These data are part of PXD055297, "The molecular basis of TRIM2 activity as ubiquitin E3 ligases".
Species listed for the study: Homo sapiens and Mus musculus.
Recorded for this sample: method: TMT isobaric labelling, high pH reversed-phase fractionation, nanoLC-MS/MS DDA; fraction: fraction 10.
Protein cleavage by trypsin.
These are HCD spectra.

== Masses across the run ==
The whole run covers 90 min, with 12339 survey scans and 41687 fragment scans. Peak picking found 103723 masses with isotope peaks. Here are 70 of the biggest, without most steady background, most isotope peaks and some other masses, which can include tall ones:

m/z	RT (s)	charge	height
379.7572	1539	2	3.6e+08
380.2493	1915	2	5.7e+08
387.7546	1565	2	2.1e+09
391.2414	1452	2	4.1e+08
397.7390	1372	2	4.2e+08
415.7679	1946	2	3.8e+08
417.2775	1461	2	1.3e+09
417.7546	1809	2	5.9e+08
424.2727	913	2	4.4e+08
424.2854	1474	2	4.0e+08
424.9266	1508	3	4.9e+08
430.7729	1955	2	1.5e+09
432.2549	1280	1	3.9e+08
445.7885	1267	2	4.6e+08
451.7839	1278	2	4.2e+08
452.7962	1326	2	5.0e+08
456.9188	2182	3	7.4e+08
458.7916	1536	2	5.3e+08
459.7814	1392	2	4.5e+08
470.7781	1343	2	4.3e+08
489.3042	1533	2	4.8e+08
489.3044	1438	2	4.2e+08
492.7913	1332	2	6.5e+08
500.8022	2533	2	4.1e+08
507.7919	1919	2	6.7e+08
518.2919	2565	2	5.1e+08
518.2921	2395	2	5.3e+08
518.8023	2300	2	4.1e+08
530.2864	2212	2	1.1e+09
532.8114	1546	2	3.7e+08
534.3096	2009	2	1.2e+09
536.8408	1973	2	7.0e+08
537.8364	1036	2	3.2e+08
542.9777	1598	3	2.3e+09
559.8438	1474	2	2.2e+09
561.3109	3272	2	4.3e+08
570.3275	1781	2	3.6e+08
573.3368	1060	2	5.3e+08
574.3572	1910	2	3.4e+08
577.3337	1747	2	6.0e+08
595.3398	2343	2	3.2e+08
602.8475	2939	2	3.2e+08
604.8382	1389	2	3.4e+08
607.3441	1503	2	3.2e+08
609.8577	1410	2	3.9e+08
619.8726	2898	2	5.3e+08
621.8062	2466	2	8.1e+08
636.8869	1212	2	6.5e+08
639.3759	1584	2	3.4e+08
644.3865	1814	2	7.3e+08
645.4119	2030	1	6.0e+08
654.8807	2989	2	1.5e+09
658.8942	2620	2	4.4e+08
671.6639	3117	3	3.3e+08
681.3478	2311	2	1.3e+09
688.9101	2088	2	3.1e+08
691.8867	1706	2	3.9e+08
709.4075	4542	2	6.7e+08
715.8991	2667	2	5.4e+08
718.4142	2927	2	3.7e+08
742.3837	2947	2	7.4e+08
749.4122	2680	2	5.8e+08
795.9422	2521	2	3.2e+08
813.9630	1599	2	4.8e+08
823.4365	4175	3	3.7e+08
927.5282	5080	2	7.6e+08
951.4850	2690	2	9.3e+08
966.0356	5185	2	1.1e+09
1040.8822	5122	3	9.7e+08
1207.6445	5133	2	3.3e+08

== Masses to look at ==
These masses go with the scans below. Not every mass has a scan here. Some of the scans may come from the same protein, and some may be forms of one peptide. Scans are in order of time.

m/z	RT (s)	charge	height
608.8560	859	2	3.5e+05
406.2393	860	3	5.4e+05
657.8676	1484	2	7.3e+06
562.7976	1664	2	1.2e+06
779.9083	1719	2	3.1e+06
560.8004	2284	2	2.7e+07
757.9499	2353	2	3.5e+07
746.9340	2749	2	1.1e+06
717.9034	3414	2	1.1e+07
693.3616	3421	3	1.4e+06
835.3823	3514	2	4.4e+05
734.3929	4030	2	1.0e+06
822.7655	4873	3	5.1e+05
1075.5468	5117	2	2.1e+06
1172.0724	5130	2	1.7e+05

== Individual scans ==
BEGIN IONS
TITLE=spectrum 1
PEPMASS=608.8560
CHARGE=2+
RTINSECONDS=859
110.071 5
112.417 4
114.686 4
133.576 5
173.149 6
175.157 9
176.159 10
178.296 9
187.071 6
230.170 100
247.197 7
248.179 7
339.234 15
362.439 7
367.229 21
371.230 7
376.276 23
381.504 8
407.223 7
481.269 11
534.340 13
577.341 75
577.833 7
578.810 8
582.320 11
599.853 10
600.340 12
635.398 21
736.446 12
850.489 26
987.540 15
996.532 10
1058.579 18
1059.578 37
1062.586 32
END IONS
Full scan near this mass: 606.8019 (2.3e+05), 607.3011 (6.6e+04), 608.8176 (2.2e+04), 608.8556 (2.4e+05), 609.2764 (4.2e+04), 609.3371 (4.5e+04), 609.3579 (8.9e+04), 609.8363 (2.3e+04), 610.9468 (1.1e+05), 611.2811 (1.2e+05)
Matched peaks: 110.071 (immonium H); 230.170 (whole tag); 339.234 (a(1)); 367.229 (b(1)); 376.276 (y(1)); 481.269 (b(2)); 534.340 (y(3)); 582.320 (b(3)); 599.853 (p-H2O 2+); 600.340 (p-NH3 2+); 635.398 (y(4)); 736.446 (y(5)); 850.489 (y(6))
Candidate: [+229.1629]-HNTTSAK[+229.1629] - very high
Source protein: Telomere-associated protein RIF1 (Rif1, Q6PR54)

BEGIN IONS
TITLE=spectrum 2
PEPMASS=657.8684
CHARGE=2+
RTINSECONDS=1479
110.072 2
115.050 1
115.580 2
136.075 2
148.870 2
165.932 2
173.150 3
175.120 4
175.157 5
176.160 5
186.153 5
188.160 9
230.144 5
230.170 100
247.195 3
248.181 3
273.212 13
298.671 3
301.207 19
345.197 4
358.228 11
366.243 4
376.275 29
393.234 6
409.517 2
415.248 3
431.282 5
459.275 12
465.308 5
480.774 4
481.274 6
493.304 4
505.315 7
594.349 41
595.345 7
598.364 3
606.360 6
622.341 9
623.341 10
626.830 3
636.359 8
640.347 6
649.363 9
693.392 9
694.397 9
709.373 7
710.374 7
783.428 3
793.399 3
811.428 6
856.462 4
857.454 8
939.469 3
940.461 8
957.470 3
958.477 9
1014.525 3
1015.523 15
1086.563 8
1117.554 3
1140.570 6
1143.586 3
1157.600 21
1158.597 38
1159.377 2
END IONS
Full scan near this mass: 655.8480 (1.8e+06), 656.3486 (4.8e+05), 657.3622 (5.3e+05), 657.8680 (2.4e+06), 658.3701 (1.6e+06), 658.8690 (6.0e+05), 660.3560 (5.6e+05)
Matched peaks: 136.075 (immonium Y); 230.170 (whole tag); 273.212 (a(1)); 301.207 (b(1)); 358.228 (b(2)); 376.275 (y(1)); 431.282 (a(3)); 459.275 (b(3)); 505.315 (y(2)); 606.360 (y(3)); 622.341 (b(4)); 649.363 (p-NH3 2+); 693.392 (y(4)); 709.373 (b(5)); 856.462 (y(5)); 939.469 (b(7)); 1014.525 (y(7))
Candidate: [+229.1629]-AGTYSTEK[+229.1629] - very high
Source protein: Neuroguidin (Ngdn, Q9DB96)

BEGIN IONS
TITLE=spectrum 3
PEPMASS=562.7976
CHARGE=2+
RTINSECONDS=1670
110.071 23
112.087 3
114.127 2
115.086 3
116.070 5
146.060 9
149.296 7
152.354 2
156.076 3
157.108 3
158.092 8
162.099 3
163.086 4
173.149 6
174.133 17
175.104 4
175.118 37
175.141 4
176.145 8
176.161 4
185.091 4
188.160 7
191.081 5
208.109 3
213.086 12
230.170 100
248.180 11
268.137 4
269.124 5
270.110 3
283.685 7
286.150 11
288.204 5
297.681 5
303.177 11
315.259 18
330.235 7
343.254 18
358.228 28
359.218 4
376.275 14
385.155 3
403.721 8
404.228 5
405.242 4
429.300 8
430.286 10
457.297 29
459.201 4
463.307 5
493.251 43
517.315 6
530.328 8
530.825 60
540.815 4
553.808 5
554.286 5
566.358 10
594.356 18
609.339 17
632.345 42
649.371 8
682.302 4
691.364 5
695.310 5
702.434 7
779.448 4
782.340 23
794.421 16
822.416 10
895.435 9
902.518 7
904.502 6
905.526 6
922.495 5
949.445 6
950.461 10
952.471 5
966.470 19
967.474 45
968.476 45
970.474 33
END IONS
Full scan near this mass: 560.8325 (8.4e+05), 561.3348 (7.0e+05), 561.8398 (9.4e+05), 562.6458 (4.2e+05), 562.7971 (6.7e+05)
Matched peaks: 112.087 (immonium R-NH3); 157.108 (y(1)-H2O); 158.092 (y(1)-NH3); 175.118 (y(1)); 230.170 (whole tag); 286.150 (y(2)-NH3); 303.177 (y(2)); 315.259 (a(1)); 343.254 (b(1)); 430.286 (b(2)); 493.251 (y(3)); 517.315 (b(3)); 554.286 (p-NH3 2+); 632.345 (b(4)); 695.310 (y(5)); 782.340 (y(6)); 794.421 (a(5)); 822.416 (b(5))
Candidate: [+229.1629]-ISSDW[+3.9949]QR - high
Source protein: Leucine-rich PPR motif-containing protein, mitochondrial (Lrpprc, Q6PB66)

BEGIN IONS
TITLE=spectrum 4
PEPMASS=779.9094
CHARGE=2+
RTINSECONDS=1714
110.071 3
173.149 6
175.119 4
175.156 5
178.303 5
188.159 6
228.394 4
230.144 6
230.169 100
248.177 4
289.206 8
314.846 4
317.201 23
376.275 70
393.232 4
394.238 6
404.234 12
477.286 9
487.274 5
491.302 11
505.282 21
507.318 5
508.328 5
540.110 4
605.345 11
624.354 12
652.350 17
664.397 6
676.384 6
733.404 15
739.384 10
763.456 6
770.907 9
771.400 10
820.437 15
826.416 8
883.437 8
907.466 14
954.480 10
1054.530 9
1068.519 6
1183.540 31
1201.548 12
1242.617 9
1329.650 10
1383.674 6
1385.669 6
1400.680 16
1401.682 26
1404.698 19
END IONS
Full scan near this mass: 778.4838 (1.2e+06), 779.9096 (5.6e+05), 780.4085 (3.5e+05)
Matched peaks: 230.169 (whole tag); 289.206 (a(1)); 317.201 (b(1)); 376.275 (y(1)); 404.234 (b(2)); 477.286 (a(3)); 487.274 (b(3)-H2O); 491.302 (y(2)); 505.282 (b(3)); 605.345 (y(3)); 624.354 (a(4)); 652.350 (b(4)); 676.384 (y(4)); 733.404 (y(5)); 739.384 (b(5)); 770.907 (p-H2O 2+); 771.400 (p-NH3 2+); 820.437 (y(6)); 826.416 (b(6)); 883.437 (b(7)); 907.466 (y(7)); 954.480 (b(8)); 1054.530 (y(8)); 1068.519 (b(9)); 1183.540 (b(10)); 1242.617 (y(10))
Candidate: [+229.1629]-SSTFSSGANDK[+229.1629] - very high
Source protein: Speckle-type POZ protein (Spop, Q6ZWS8)

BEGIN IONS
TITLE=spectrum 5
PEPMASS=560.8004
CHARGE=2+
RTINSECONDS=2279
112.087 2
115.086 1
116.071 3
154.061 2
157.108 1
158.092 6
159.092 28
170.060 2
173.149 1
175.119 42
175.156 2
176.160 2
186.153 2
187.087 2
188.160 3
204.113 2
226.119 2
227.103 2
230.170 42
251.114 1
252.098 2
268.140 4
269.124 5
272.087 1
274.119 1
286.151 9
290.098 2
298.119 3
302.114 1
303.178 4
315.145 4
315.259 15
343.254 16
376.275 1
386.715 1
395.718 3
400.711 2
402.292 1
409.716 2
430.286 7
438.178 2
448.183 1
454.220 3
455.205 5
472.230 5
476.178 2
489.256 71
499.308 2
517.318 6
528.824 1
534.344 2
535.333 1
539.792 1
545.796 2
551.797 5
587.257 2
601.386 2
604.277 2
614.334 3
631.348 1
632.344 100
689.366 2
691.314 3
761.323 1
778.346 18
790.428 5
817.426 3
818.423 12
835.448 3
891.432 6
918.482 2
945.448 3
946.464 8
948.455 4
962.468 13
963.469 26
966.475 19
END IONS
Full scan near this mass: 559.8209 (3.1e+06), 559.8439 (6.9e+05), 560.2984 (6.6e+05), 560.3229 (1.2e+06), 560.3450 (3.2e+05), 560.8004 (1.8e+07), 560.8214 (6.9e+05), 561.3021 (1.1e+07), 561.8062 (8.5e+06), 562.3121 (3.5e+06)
Against scan 3, this peptide measures about 3.99 Da lighter. Shared peaks include that scan's b(1), b(2), b(3), b(4), y(1) and y(2). Moved by the same mass: that scan's b(5) to 818.423, y(3) to 489.256, y(5) to 691.314, y(6) to 778.346.
Matched peaks: 112.087 (immonium R-NH3); 157.108 (y(1)-H2O); 158.092 (y(1)-NH3); 159.092 (immonium W); 175.119 (y(1)); 230.170 (whole tag); 272.087 (int. SSD-H2O); 274.119 (int. DW-CO); 286.151 (y(2)-NH3); 290.098 (int. SSD); 302.114 (int. DW); 303.178 (y(2)); 315.145 (int. WQ); 315.259 (a(1)); 343.254 (b(1)); 402.292 (a(2)); 430.286 (b(2)); 472.230 (y(3)-NH3); 476.178 (int. SSDW); 489.256 (y(3)); 499.308 (b(3)-H2O); 517.318 (b(3)); 551.797 (p-H2O 2+); 587.257 (y(4)-NH3); 604.277 (y(4)); 614.334 (b(4)-H2O); 632.344 (b(4)); 691.314 (y(5)); 761.323 (y(6)-NH3); 778.346 (y(6)); 790.428 (a(5)); 818.423 (b(5))
Candidate: [+229.1629]-ISSDWQR - very high
Source protein: Leucine-rich PPR motif-containing protein, mitochondrial (Lrpprc, Q6PB66)

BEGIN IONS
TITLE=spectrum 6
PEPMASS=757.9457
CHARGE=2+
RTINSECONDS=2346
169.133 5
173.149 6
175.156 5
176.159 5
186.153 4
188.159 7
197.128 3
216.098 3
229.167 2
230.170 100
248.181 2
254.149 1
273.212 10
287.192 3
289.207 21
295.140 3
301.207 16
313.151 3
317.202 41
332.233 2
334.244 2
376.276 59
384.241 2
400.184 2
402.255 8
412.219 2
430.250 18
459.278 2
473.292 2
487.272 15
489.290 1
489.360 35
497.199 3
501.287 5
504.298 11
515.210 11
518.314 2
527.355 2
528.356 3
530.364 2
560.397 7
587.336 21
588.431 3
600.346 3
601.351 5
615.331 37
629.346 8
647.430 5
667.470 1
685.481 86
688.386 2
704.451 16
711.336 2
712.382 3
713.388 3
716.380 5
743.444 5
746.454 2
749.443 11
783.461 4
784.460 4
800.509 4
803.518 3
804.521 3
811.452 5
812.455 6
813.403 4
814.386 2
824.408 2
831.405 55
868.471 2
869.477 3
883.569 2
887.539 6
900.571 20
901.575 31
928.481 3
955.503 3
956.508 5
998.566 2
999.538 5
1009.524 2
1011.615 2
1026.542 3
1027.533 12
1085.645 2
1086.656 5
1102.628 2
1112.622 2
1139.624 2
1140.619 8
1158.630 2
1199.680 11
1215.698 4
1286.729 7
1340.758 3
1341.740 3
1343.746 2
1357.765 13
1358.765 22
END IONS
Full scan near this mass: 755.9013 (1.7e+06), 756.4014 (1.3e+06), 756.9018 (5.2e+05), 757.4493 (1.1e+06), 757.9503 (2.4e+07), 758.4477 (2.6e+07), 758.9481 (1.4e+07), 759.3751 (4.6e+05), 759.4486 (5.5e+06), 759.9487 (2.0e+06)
Matched peaks: 216.098 (int. GSA); 230.170 (whole tag); 254.149 (int. PVG); 273.212 (a(1)); 301.207 (b(1)); 376.276 (y(1)); 412.219 (int. PVGSA); 430.250 (b(2)); 459.278 (a(3)); 487.272 (b(3)); 489.360 (y(2)); 560.397 (y(3)); 587.336 (a(4)); 615.331 (b(4)); 647.430 (y(4)); 704.451 (y(5)); 712.382 (b(5)); 749.443 (p-NH3 2+); 783.461 (a(6)); 803.518 (y(6)); 811.452 (b(6)); 868.471 (b(7)); 900.571 (y(7)); 955.503 (b(8)); 1009.524 (b(9)-NH3); 1026.542 (b(9)); 1085.645 (y(9)); 1139.624 (b(10))
Candidate: [+229.1629]-AEGQPVGSALK[+229.1629] - high
Source protein: Leucine-rich PPR motif-containing protein, mitochondrial (Lrpprc, Q6PB66)
Likely interfering peptide: [+229.1629]-SPSQSDPVLK[+229.1629] [z=2] - 501.287 (b(3)); 588.431 (y(3)); 629.346 (b(4)); 685.481 (y(4)); 716.380 (b(5)); 800.509 (y(5)); 831.405 (b(6)); 887.539 (y(6)); 1102.628 (y(8)); 1199.680 (y(9))

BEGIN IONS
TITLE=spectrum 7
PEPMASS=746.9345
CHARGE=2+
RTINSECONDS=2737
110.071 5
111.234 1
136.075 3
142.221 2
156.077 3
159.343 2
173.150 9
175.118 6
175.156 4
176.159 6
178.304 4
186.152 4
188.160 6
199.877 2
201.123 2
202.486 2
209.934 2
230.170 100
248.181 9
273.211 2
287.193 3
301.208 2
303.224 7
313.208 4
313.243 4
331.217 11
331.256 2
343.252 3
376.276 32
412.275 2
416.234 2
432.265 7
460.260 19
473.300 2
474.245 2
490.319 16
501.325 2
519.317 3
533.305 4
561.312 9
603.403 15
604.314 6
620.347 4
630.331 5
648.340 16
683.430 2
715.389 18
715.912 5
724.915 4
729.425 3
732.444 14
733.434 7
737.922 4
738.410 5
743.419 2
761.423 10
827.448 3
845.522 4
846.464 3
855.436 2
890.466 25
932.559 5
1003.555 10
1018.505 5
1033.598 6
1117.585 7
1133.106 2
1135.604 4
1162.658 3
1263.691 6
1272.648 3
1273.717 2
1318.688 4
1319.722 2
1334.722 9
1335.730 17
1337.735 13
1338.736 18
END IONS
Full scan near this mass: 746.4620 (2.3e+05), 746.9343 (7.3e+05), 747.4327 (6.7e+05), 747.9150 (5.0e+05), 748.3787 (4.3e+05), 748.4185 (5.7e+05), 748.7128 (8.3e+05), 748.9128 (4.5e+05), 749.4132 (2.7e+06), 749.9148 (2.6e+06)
Matched peaks: 201.123 (int. SI); 230.170 (whole tag); 303.224 (a(1)); 331.217 (b(1)); 376.276 (y(1)); 432.265 (a(2)); 460.260 (b(2)); 490.319 (y(2)); 561.312 (b(3)); 603.403 (y(3)); 620.347 (a(4)); 630.331 (b(4)-H2O); 648.340 (b(4)); 732.444 (y(4)); 733.434 (a(5)); 737.922 (p-H2O 2+); 743.419 (b(5)-H2O); 761.423 (b(5)); 845.522 (y(5)); 890.466 (b(6)); 932.559 (y(6)); 1003.555 (b(7)); 1033.598 (y(7)); 1117.585 (b(8)); 1162.658 (y(8))
Candidate: [+229.1629]-TETSIELNK[+229.1629] - very high
Source protein: Telomere-associated protein RIF1 (Rif1, Q6PR54)

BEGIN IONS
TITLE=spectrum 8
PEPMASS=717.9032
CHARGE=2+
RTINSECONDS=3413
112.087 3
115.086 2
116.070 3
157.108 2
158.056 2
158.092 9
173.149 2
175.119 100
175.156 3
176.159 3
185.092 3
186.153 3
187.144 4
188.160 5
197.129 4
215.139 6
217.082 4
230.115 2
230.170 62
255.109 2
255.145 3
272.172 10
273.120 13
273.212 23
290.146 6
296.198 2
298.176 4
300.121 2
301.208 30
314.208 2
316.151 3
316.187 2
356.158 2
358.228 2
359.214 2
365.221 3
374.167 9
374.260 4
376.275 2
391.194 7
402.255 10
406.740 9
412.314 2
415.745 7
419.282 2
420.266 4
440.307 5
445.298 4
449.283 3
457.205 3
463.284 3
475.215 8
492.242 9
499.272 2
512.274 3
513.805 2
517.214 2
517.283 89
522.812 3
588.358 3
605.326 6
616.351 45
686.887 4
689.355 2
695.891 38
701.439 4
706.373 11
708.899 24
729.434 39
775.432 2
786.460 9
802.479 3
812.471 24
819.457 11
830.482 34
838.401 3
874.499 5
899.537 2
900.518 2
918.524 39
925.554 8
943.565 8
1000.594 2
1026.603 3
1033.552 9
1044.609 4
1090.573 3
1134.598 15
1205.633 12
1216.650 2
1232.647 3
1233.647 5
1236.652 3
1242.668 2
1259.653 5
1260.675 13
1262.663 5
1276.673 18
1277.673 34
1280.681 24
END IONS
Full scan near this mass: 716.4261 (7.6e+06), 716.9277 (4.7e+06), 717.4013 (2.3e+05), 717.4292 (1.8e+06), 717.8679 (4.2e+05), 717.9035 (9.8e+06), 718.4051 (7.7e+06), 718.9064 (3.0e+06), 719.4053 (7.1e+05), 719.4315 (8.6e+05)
Matched peaks: 112.087 (immonium R-NH3); 157.108 (y(1)-H2O); 158.092 (y(1)-NH3); 175.119 (y(1)); 187.144 (int. LT-CO); 197.129 (int. LT-H2O); 215.139 (int. LT); 217.082 (int. TD); 230.170 (whole tag); 273.120 (y(2)-NH3); 273.212 (a(1)); 290.146 (y(2)); 296.198 (int. VLT-H2O); 298.176 (int. TIT-H2O); 301.208 (b(1)); 314.208 (int. VLT); 316.151 (int. TDV); 316.187 (int. TIT); 374.167 (y(3)-NH3); 374.260 (a(2)); 391.194 (y(3)); 402.255 (b(2)); 475.215 (y(4)-NH3); 492.242 (y(4)); 499.272 (b(3)-H2O); 517.283 (b(3)); 588.358 (a(4)); 605.326 (y(5)); 616.351 (b(4)); 701.439 (a(5)); 706.373 (y(6)); 708.899 (p-H2O 2+); 729.434 (b(5)); 812.471 (b(6)-H2O); 819.457 (y(7)); 830.482 (b(6)); 900.518 (y(8)-H2O); 918.524 (y(8)); 925.554 (b(7)-H2O); 943.565 (b(7)); 1026.603 (b(8)-H2O); 1033.552 (y(9)); 1044.609 (b(8)); 1134.598 (y(10)); 1242.668 (b(10)-H2O)
Candidate: [+229.1629]-ATDVLTITTDR - very high
Source protein: Small ribosomal subunit protein mS35 (Mrps35, Q8BJZ4)

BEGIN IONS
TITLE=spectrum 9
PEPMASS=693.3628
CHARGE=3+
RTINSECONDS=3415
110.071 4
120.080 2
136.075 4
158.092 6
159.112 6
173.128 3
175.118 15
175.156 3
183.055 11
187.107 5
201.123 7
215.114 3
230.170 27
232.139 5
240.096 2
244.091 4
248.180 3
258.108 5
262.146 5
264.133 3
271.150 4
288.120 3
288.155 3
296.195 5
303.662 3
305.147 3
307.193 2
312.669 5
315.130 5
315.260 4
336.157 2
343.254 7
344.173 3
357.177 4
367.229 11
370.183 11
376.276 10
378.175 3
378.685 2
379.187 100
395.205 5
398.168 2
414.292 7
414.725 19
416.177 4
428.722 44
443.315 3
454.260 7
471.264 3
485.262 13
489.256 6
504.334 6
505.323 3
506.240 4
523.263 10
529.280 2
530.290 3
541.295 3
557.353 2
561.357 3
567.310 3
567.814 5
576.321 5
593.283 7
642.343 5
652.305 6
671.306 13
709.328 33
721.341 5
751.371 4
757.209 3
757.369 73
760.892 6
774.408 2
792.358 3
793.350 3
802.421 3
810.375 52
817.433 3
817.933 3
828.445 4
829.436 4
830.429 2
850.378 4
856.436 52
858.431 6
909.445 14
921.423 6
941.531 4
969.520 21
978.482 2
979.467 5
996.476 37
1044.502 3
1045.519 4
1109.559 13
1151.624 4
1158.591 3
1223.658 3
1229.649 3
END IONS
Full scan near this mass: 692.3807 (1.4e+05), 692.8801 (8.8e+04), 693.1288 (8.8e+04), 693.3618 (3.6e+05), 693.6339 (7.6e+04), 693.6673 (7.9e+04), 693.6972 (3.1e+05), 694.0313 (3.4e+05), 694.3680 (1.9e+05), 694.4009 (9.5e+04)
Matched peaks: 110.071 (immonium H); 136.075 (immonium Y); 158.092 (y(1)-NH3); 159.112 (int. SV-CO); 173.128 (int. LS-CO); 175.118 (y(1)); 187.107 (int. SV); 201.123 (int. LS); 215.114 (y(2)-NH3); 230.170 (whole tag); 232.139 (y(2)); 258.108 (int. EQ); 262.146 (b(3)-H2O 2+); 271.150 (b(3) 2+); 288.120 (int. TGE); 288.155 (int. SVT); 312.669 (b(4)-H2O 2+); 315.130 (int. GEQ); 367.229 (b(1)); 370.183 (b(5)-H2O 2+); 378.175 (y(3)-NH3); 379.187 (b(5) 2+); 395.205 (y(3)); 416.177 (int. TGEQ); 428.722 (b(6) 2+); 454.260 (b(2)); 485.262 (b(7) 2+); 506.240 (y(4)-NH3); 523.263 (y(4)); 541.295 (b(3)); 576.321 (b(9)-H2O 2+); 642.343 (b(4)); 652.305 (y(5)); 709.328 (y(6)); 757.369 (b(5)); 760.892 (y(14)-NH3 2+); 792.358 (y(7)-H2O); 793.350 (y(7)-NH3); 810.375 (y(7)); 828.445 (a(6)); 856.436 (b(6)); 909.445 (y(8)); 941.531 (a(7)); 969.520 (b(7)); 996.476 (y(9)); 1109.559 (y(10)); 1151.624 (b(9)-H2O)
Candidate: [+229.1629]-HSSTDVLLSVTGEQYGR - very high
Source protein: Stromal cell-derived factor 2 (Sdf2, Q9DCT5)

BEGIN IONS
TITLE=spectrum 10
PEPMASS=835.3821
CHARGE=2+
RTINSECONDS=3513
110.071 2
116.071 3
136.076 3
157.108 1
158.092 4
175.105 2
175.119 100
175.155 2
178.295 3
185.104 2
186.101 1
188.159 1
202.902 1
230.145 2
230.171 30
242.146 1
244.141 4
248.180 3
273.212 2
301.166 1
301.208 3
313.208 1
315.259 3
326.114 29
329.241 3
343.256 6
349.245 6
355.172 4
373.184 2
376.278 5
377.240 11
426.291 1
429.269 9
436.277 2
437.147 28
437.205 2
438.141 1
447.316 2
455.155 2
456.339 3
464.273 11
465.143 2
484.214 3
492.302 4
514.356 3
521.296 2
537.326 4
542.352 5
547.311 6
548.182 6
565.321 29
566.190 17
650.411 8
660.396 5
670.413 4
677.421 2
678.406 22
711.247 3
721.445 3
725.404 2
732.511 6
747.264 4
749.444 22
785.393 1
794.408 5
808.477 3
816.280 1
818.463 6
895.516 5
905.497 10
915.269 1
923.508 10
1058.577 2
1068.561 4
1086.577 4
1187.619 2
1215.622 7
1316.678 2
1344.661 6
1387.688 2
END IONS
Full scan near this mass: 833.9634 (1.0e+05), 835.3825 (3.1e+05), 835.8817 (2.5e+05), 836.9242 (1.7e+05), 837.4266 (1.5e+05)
Matched peaks: 136.076 (immonium Y); 157.108 (y(1)-H2O); 158.092 (y(1)-NH3); 175.119 (y(1)); 230.171 (whole tag); 326.114 (y(2)); 349.245 (a(1)); 377.240 (b(1)); 436.277 (a(2)); 437.147 (y(3)-H2O); 455.155 (y(3)); 464.273 (b(2)); 537.326 (a(3)); 547.311 (b(3)-H2O); 565.321 (b(3)); 566.190 (y(4)-H2O); 650.411 (a(4)); 660.396 (b(4)-H2O); 678.406 (b(4)); 721.445 (a(5)); 747.264 (y(5)); 749.444 (b(5)); 816.280 (y(6)-H2O); 818.463 (b(6)-H2O); 895.516 (a(7)); 905.497 (b(7)-H2O); 923.508 (b(7)); 1058.577 (a(8)); 1068.561 (b(8)-H2O); 1086.577 (b(8)); 1187.619 (a(9)); 1215.622 (b(9)); 1344.661 (b(10))
Candidate: [+229.1629]-FSTIASSYEEC[+47.9847]R - high
Source protein: Dipeptidyl peptidase 3 (Dpp3, Q99KK7)

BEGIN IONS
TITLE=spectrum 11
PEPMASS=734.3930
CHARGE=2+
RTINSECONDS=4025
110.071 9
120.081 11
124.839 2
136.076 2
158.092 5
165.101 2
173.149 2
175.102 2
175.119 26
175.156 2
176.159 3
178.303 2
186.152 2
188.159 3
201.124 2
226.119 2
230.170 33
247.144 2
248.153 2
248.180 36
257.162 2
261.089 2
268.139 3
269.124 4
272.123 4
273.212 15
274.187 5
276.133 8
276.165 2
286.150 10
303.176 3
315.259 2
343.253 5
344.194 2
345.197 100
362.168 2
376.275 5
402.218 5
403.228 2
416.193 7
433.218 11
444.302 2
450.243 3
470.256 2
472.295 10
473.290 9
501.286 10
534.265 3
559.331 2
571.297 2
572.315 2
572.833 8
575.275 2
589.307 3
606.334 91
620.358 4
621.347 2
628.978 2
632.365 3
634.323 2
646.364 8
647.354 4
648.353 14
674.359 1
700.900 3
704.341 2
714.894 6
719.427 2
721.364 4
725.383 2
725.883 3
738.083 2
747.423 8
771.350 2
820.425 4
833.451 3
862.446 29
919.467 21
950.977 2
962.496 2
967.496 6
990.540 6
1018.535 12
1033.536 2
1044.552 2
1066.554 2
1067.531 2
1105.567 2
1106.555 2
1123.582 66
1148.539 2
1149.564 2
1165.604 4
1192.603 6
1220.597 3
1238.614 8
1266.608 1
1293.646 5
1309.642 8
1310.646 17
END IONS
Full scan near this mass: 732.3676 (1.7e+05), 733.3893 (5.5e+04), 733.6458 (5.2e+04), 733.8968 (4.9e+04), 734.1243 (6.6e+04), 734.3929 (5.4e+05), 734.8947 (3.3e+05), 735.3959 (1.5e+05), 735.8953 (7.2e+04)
Matched peaks: 120.081 (immonium F); 158.092 (y(1)-NH3); 175.119 (y(1)); 230.170 (whole tag); 247.144 (int. VF); 272.123 (int. VDG); 276.133 (int. FQ); 286.150 (y(2)-NH3); 303.176 (y(2)); 345.197 (b(1)); 362.168 (int. FVD); 402.218 (b(2)); 433.218 (y(3)-NH3); 450.243 (y(3)); 473.290 (a(3)); 501.286 (b(3)); 589.307 (y(5)-NH3); 606.334 (y(5)); 620.358 (a(4)); 648.353 (b(4)); 704.341 (y(6)-NH3); 719.427 (a(5)); 721.364 (y(6)); 725.383 (p-H2O 2+); 725.883 (p-NH3 2+); 747.423 (b(5)); 820.425 (y(7)); 862.446 (b(6)); 919.467 (b(7)); 967.496 (y(8)); 990.540 (a(8)); 1018.535 (b(8)); 1066.554 (y(9)); 1105.567 (y(10)-H2O); 1106.555 (y(10)-NH3); 1123.582 (y(10)); 1165.604 (b(9))
Candidate: [+229.1629]-N[+0.9840]GVFVDGVFQR - very high
Source protein: Forkhead box protein K2 (Foxk2, Q3UCQ1)

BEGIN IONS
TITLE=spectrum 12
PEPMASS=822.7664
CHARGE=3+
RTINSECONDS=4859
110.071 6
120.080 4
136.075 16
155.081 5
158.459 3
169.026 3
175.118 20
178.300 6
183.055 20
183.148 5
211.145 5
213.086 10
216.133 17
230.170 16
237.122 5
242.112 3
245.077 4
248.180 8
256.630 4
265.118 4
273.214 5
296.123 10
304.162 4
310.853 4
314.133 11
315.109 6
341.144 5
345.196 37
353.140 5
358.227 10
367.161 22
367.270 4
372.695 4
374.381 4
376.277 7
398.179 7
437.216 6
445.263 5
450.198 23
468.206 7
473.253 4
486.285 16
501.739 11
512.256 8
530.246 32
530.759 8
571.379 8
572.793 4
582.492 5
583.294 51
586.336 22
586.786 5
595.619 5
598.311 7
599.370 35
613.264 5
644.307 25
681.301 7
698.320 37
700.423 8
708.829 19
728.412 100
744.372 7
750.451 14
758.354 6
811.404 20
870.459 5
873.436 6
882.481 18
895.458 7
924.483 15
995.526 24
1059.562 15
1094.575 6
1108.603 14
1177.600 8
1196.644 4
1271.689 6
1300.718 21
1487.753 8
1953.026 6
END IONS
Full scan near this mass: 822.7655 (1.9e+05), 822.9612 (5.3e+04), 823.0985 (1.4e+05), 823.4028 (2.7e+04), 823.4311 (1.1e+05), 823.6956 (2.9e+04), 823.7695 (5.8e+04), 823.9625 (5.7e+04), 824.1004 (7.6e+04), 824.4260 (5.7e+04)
Matched peaks: 110.071 (immonium H); 136.075 (immonium Y); 155.081 (int. PG); 175.118 (y(1)); 213.086 (int. PD); 230.170 (whole tag); 237.122 (int. TY-CO); 256.630 (y(4) 2+); 265.118 (int. TY); 296.123 (int. PDT-H2O); 304.162 (y(2)); 314.133 (int. PDT); 358.227 (b(1)); 367.161 (int. PGPD); 437.216 (int. LN[+0.9840]AH); 468.206 (int. PGPDT); 486.285 (b(3)); 512.256 (y(4)); 571.379 (a(4)); 583.294 (y(5)); 599.370 (b(4)); 681.301 (y(6)-NH3); 698.320 (y(6)); 700.423 (a(5)); 728.412 (b(5)); 744.372 (y(13) 2+); 811.404 (y(7)); 882.481 (b(7)); 924.483 (y(8)); 995.526 (y(9)); 1094.575 (b(9)); 1108.603 (y(10)); 1177.600 (b(10)-H2O); 1271.689 (y(11)); 1487.753 (y(13))
Candidate: [+229.1629]-QAGIEPGPDTYLALLN[+0.9840]AHAER - very high
Source protein: Leucine-rich PPR motif-containing protein, mitochondrial (Lrpprc, Q6PB66)

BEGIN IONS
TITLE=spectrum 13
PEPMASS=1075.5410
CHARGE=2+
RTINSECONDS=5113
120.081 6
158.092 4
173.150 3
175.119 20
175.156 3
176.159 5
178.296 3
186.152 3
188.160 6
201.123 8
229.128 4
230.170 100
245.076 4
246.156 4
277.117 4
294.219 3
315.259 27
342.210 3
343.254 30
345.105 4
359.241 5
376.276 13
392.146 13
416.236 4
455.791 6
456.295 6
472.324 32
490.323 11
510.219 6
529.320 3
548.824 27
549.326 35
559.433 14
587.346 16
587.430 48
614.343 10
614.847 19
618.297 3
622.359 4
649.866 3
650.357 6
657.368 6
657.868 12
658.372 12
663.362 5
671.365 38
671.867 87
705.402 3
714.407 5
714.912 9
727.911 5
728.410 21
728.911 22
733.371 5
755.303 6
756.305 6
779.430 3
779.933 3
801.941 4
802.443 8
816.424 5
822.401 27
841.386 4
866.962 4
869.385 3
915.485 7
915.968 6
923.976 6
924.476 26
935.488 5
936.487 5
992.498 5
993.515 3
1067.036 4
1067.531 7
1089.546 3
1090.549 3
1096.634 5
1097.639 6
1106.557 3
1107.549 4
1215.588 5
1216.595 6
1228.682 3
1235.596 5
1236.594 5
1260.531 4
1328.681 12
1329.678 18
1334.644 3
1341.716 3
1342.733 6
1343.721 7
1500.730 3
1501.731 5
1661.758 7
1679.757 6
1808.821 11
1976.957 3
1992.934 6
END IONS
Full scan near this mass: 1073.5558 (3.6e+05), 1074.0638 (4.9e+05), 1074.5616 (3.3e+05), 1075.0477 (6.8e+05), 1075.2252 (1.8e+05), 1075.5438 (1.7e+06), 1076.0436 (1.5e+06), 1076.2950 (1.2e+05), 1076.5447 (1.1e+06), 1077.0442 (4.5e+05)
Matched peaks: 120.081 (immonium F); 158.092 (y(1)-NH3); 175.119 (y(1)); 229.128 (y(2)-NH3); 230.170 (whole tag); 246.156 (y(2)); 315.259 (a(1)); 342.210 (y(3)-NH3); 343.254 (b(1)); 345.105 (int. NDD); 359.241 (y(3)); 472.324 (y(4)); 490.323 (b(2)); 587.346 (y(5)); 622.359 (a(3)); 650.357 (b(3)); 816.424 (y(7)); 822.401 (b(5)); 915.485 (y(8)); 935.488 (b(6)); 936.487 (b(6) 13C); 992.498 (b(7)); 1067.036 (p-NH3 2+); 1067.531 (p-NH3 2+ 13C); 1106.557 (b(8)); 1215.588 (y(11)); 1216.595 (y(11) 13C); 1235.596 (b(9)); 1236.594 (b(9) 13C); 1328.681 (y(12)); 1329.678 (y(12) 13C); 1334.644 (b(10)); 1500.730 (y(14)); 1501.731 (y(14) 13C)
Candidate: [+229.1629]-IFC[+57.0215]GDLGNEVNDDILAR - very high
Source protein: RNA-binding protein 42 (Rbm42, Q91V81)

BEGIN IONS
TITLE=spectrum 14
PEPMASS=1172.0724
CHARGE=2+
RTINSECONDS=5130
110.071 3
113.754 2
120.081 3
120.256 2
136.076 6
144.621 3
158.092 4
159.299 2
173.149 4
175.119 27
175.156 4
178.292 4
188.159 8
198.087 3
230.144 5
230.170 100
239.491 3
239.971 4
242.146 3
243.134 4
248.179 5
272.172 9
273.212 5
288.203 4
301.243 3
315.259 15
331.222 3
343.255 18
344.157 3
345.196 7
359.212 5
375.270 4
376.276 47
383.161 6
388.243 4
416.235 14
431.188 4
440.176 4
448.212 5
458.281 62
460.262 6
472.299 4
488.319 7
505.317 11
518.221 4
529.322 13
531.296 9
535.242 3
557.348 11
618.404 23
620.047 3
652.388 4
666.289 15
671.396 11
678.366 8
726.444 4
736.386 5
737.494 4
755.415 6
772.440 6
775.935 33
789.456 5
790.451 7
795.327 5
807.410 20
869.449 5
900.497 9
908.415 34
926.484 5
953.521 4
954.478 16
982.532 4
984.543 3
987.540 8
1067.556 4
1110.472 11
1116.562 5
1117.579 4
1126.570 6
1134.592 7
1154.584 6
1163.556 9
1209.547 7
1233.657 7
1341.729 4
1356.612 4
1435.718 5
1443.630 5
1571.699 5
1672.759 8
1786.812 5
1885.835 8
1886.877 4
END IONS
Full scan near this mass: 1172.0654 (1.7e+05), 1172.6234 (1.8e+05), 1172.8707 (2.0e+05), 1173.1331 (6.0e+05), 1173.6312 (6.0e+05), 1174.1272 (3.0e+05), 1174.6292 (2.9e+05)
Matched peaks: 120.081 (immonium F); 158.092 (y(1)-NH3); 175.119 (y(1)); 230.170 (whole tag); 315.259 (a(1)); 343.255 (b(1)); 344.157 (y(3)-NH3); 431.188 (y(4)-NH3); 448.212 (y(4)); 458.281 (b(2)); 518.221 (y(5)-NH3); 535.242 (y(5)); 557.348 (b(3)); 666.289 (y(6)); 671.396 (b(4)); 755.415 (b(5)-NH3); 772.440 (b(5)); 795.327 (y(7)); 900.497 (b(6)); 908.415 (y(8)); 987.540 (b(7)); 1110.472 (y(10)); 1117.579 (b(8)-NH3); 1134.592 (b(8)); 1163.556 (p-NH3 2+); 1209.547 (y(11)); 1233.657 (b(9)); 1356.612 (y(12)); 1435.718 (b(11)); 1443.630 (y(13)); 1571.699 (y(14)); 1672.759 (y(15)); 1786.812 (y(16)); 1885.835 (y(17))
Candidate: [+229.1629]-LDVNTQSFVSDIEMSSGER - very high
Source protein: Telomere-associated protein RIF1 (Rif1, Q6PR54)

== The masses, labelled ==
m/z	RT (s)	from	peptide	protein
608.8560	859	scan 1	[+229.1629]-HNTTSAK[+229.1629]	Rif1
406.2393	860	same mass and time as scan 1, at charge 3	[+229.1629]-HNTTSAK[+229.1629]	Rif1
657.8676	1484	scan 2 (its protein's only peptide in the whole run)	[+229.1629]-AGTYSTEK[+229.1629]	Ngdn (rests on one peptide)
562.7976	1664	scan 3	[+229.1629]-ISSDW[+3.9949]QR	Lrpprc
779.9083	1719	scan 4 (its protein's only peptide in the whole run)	[+229.1629]-SSTFSSGANDK[+229.1629]	Spop (rests on one peptide)
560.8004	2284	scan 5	[+229.1629]-ISSDWQR	Lrpprc
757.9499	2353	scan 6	[+229.1629]-AEGQPVGSALK[+229.1629]	Lrpprc
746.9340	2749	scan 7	[+229.1629]-TETSIELNK[+229.1629]	Rif1
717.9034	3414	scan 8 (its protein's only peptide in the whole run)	[+229.1629]-ATDVLTITTDR	Mrps35 (rests on one peptide)
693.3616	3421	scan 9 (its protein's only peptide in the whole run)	[+229.1629]-HSSTDVLLSVTGEQYGR	Sdf2 (rests on one peptide)
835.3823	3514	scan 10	[+229.1629]-FSTIASSYEEC[+47.9847]R	Dpp3
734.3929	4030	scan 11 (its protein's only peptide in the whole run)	[+229.1629]-N[+0.9840]GVFVDGVFQR	Foxk2 (rests on one peptide)
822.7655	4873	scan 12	[+229.1629]-QAGIEPGPDTYLALLN[+0.9840]AHAER	Lrpprc
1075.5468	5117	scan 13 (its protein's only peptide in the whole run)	[+229.1629]-IFC[+57.0215]GDLGNEVNDDILAR	Rbm42 (rests on one peptide)
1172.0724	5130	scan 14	[+229.1629]-LDVNTQSFVSDIEMSSGER	Rif1

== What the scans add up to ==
- Scans 1, 7 and 14: 3 peptides of Telomere-associated protein RIF1 (Rif1, Q6PR54). These scans cover residues 2011-2029, 2035-2043 and 2198-2204 of its 2419 residues.
- Scans 3, 5, 6 and 12: 3 peptides of Leucine-rich PPR motif-containing protein, mitochondrial (Lrpprc, Q6PB66). These scans cover residues 259-279, 672-682 and 966-972 of its 1392 residues.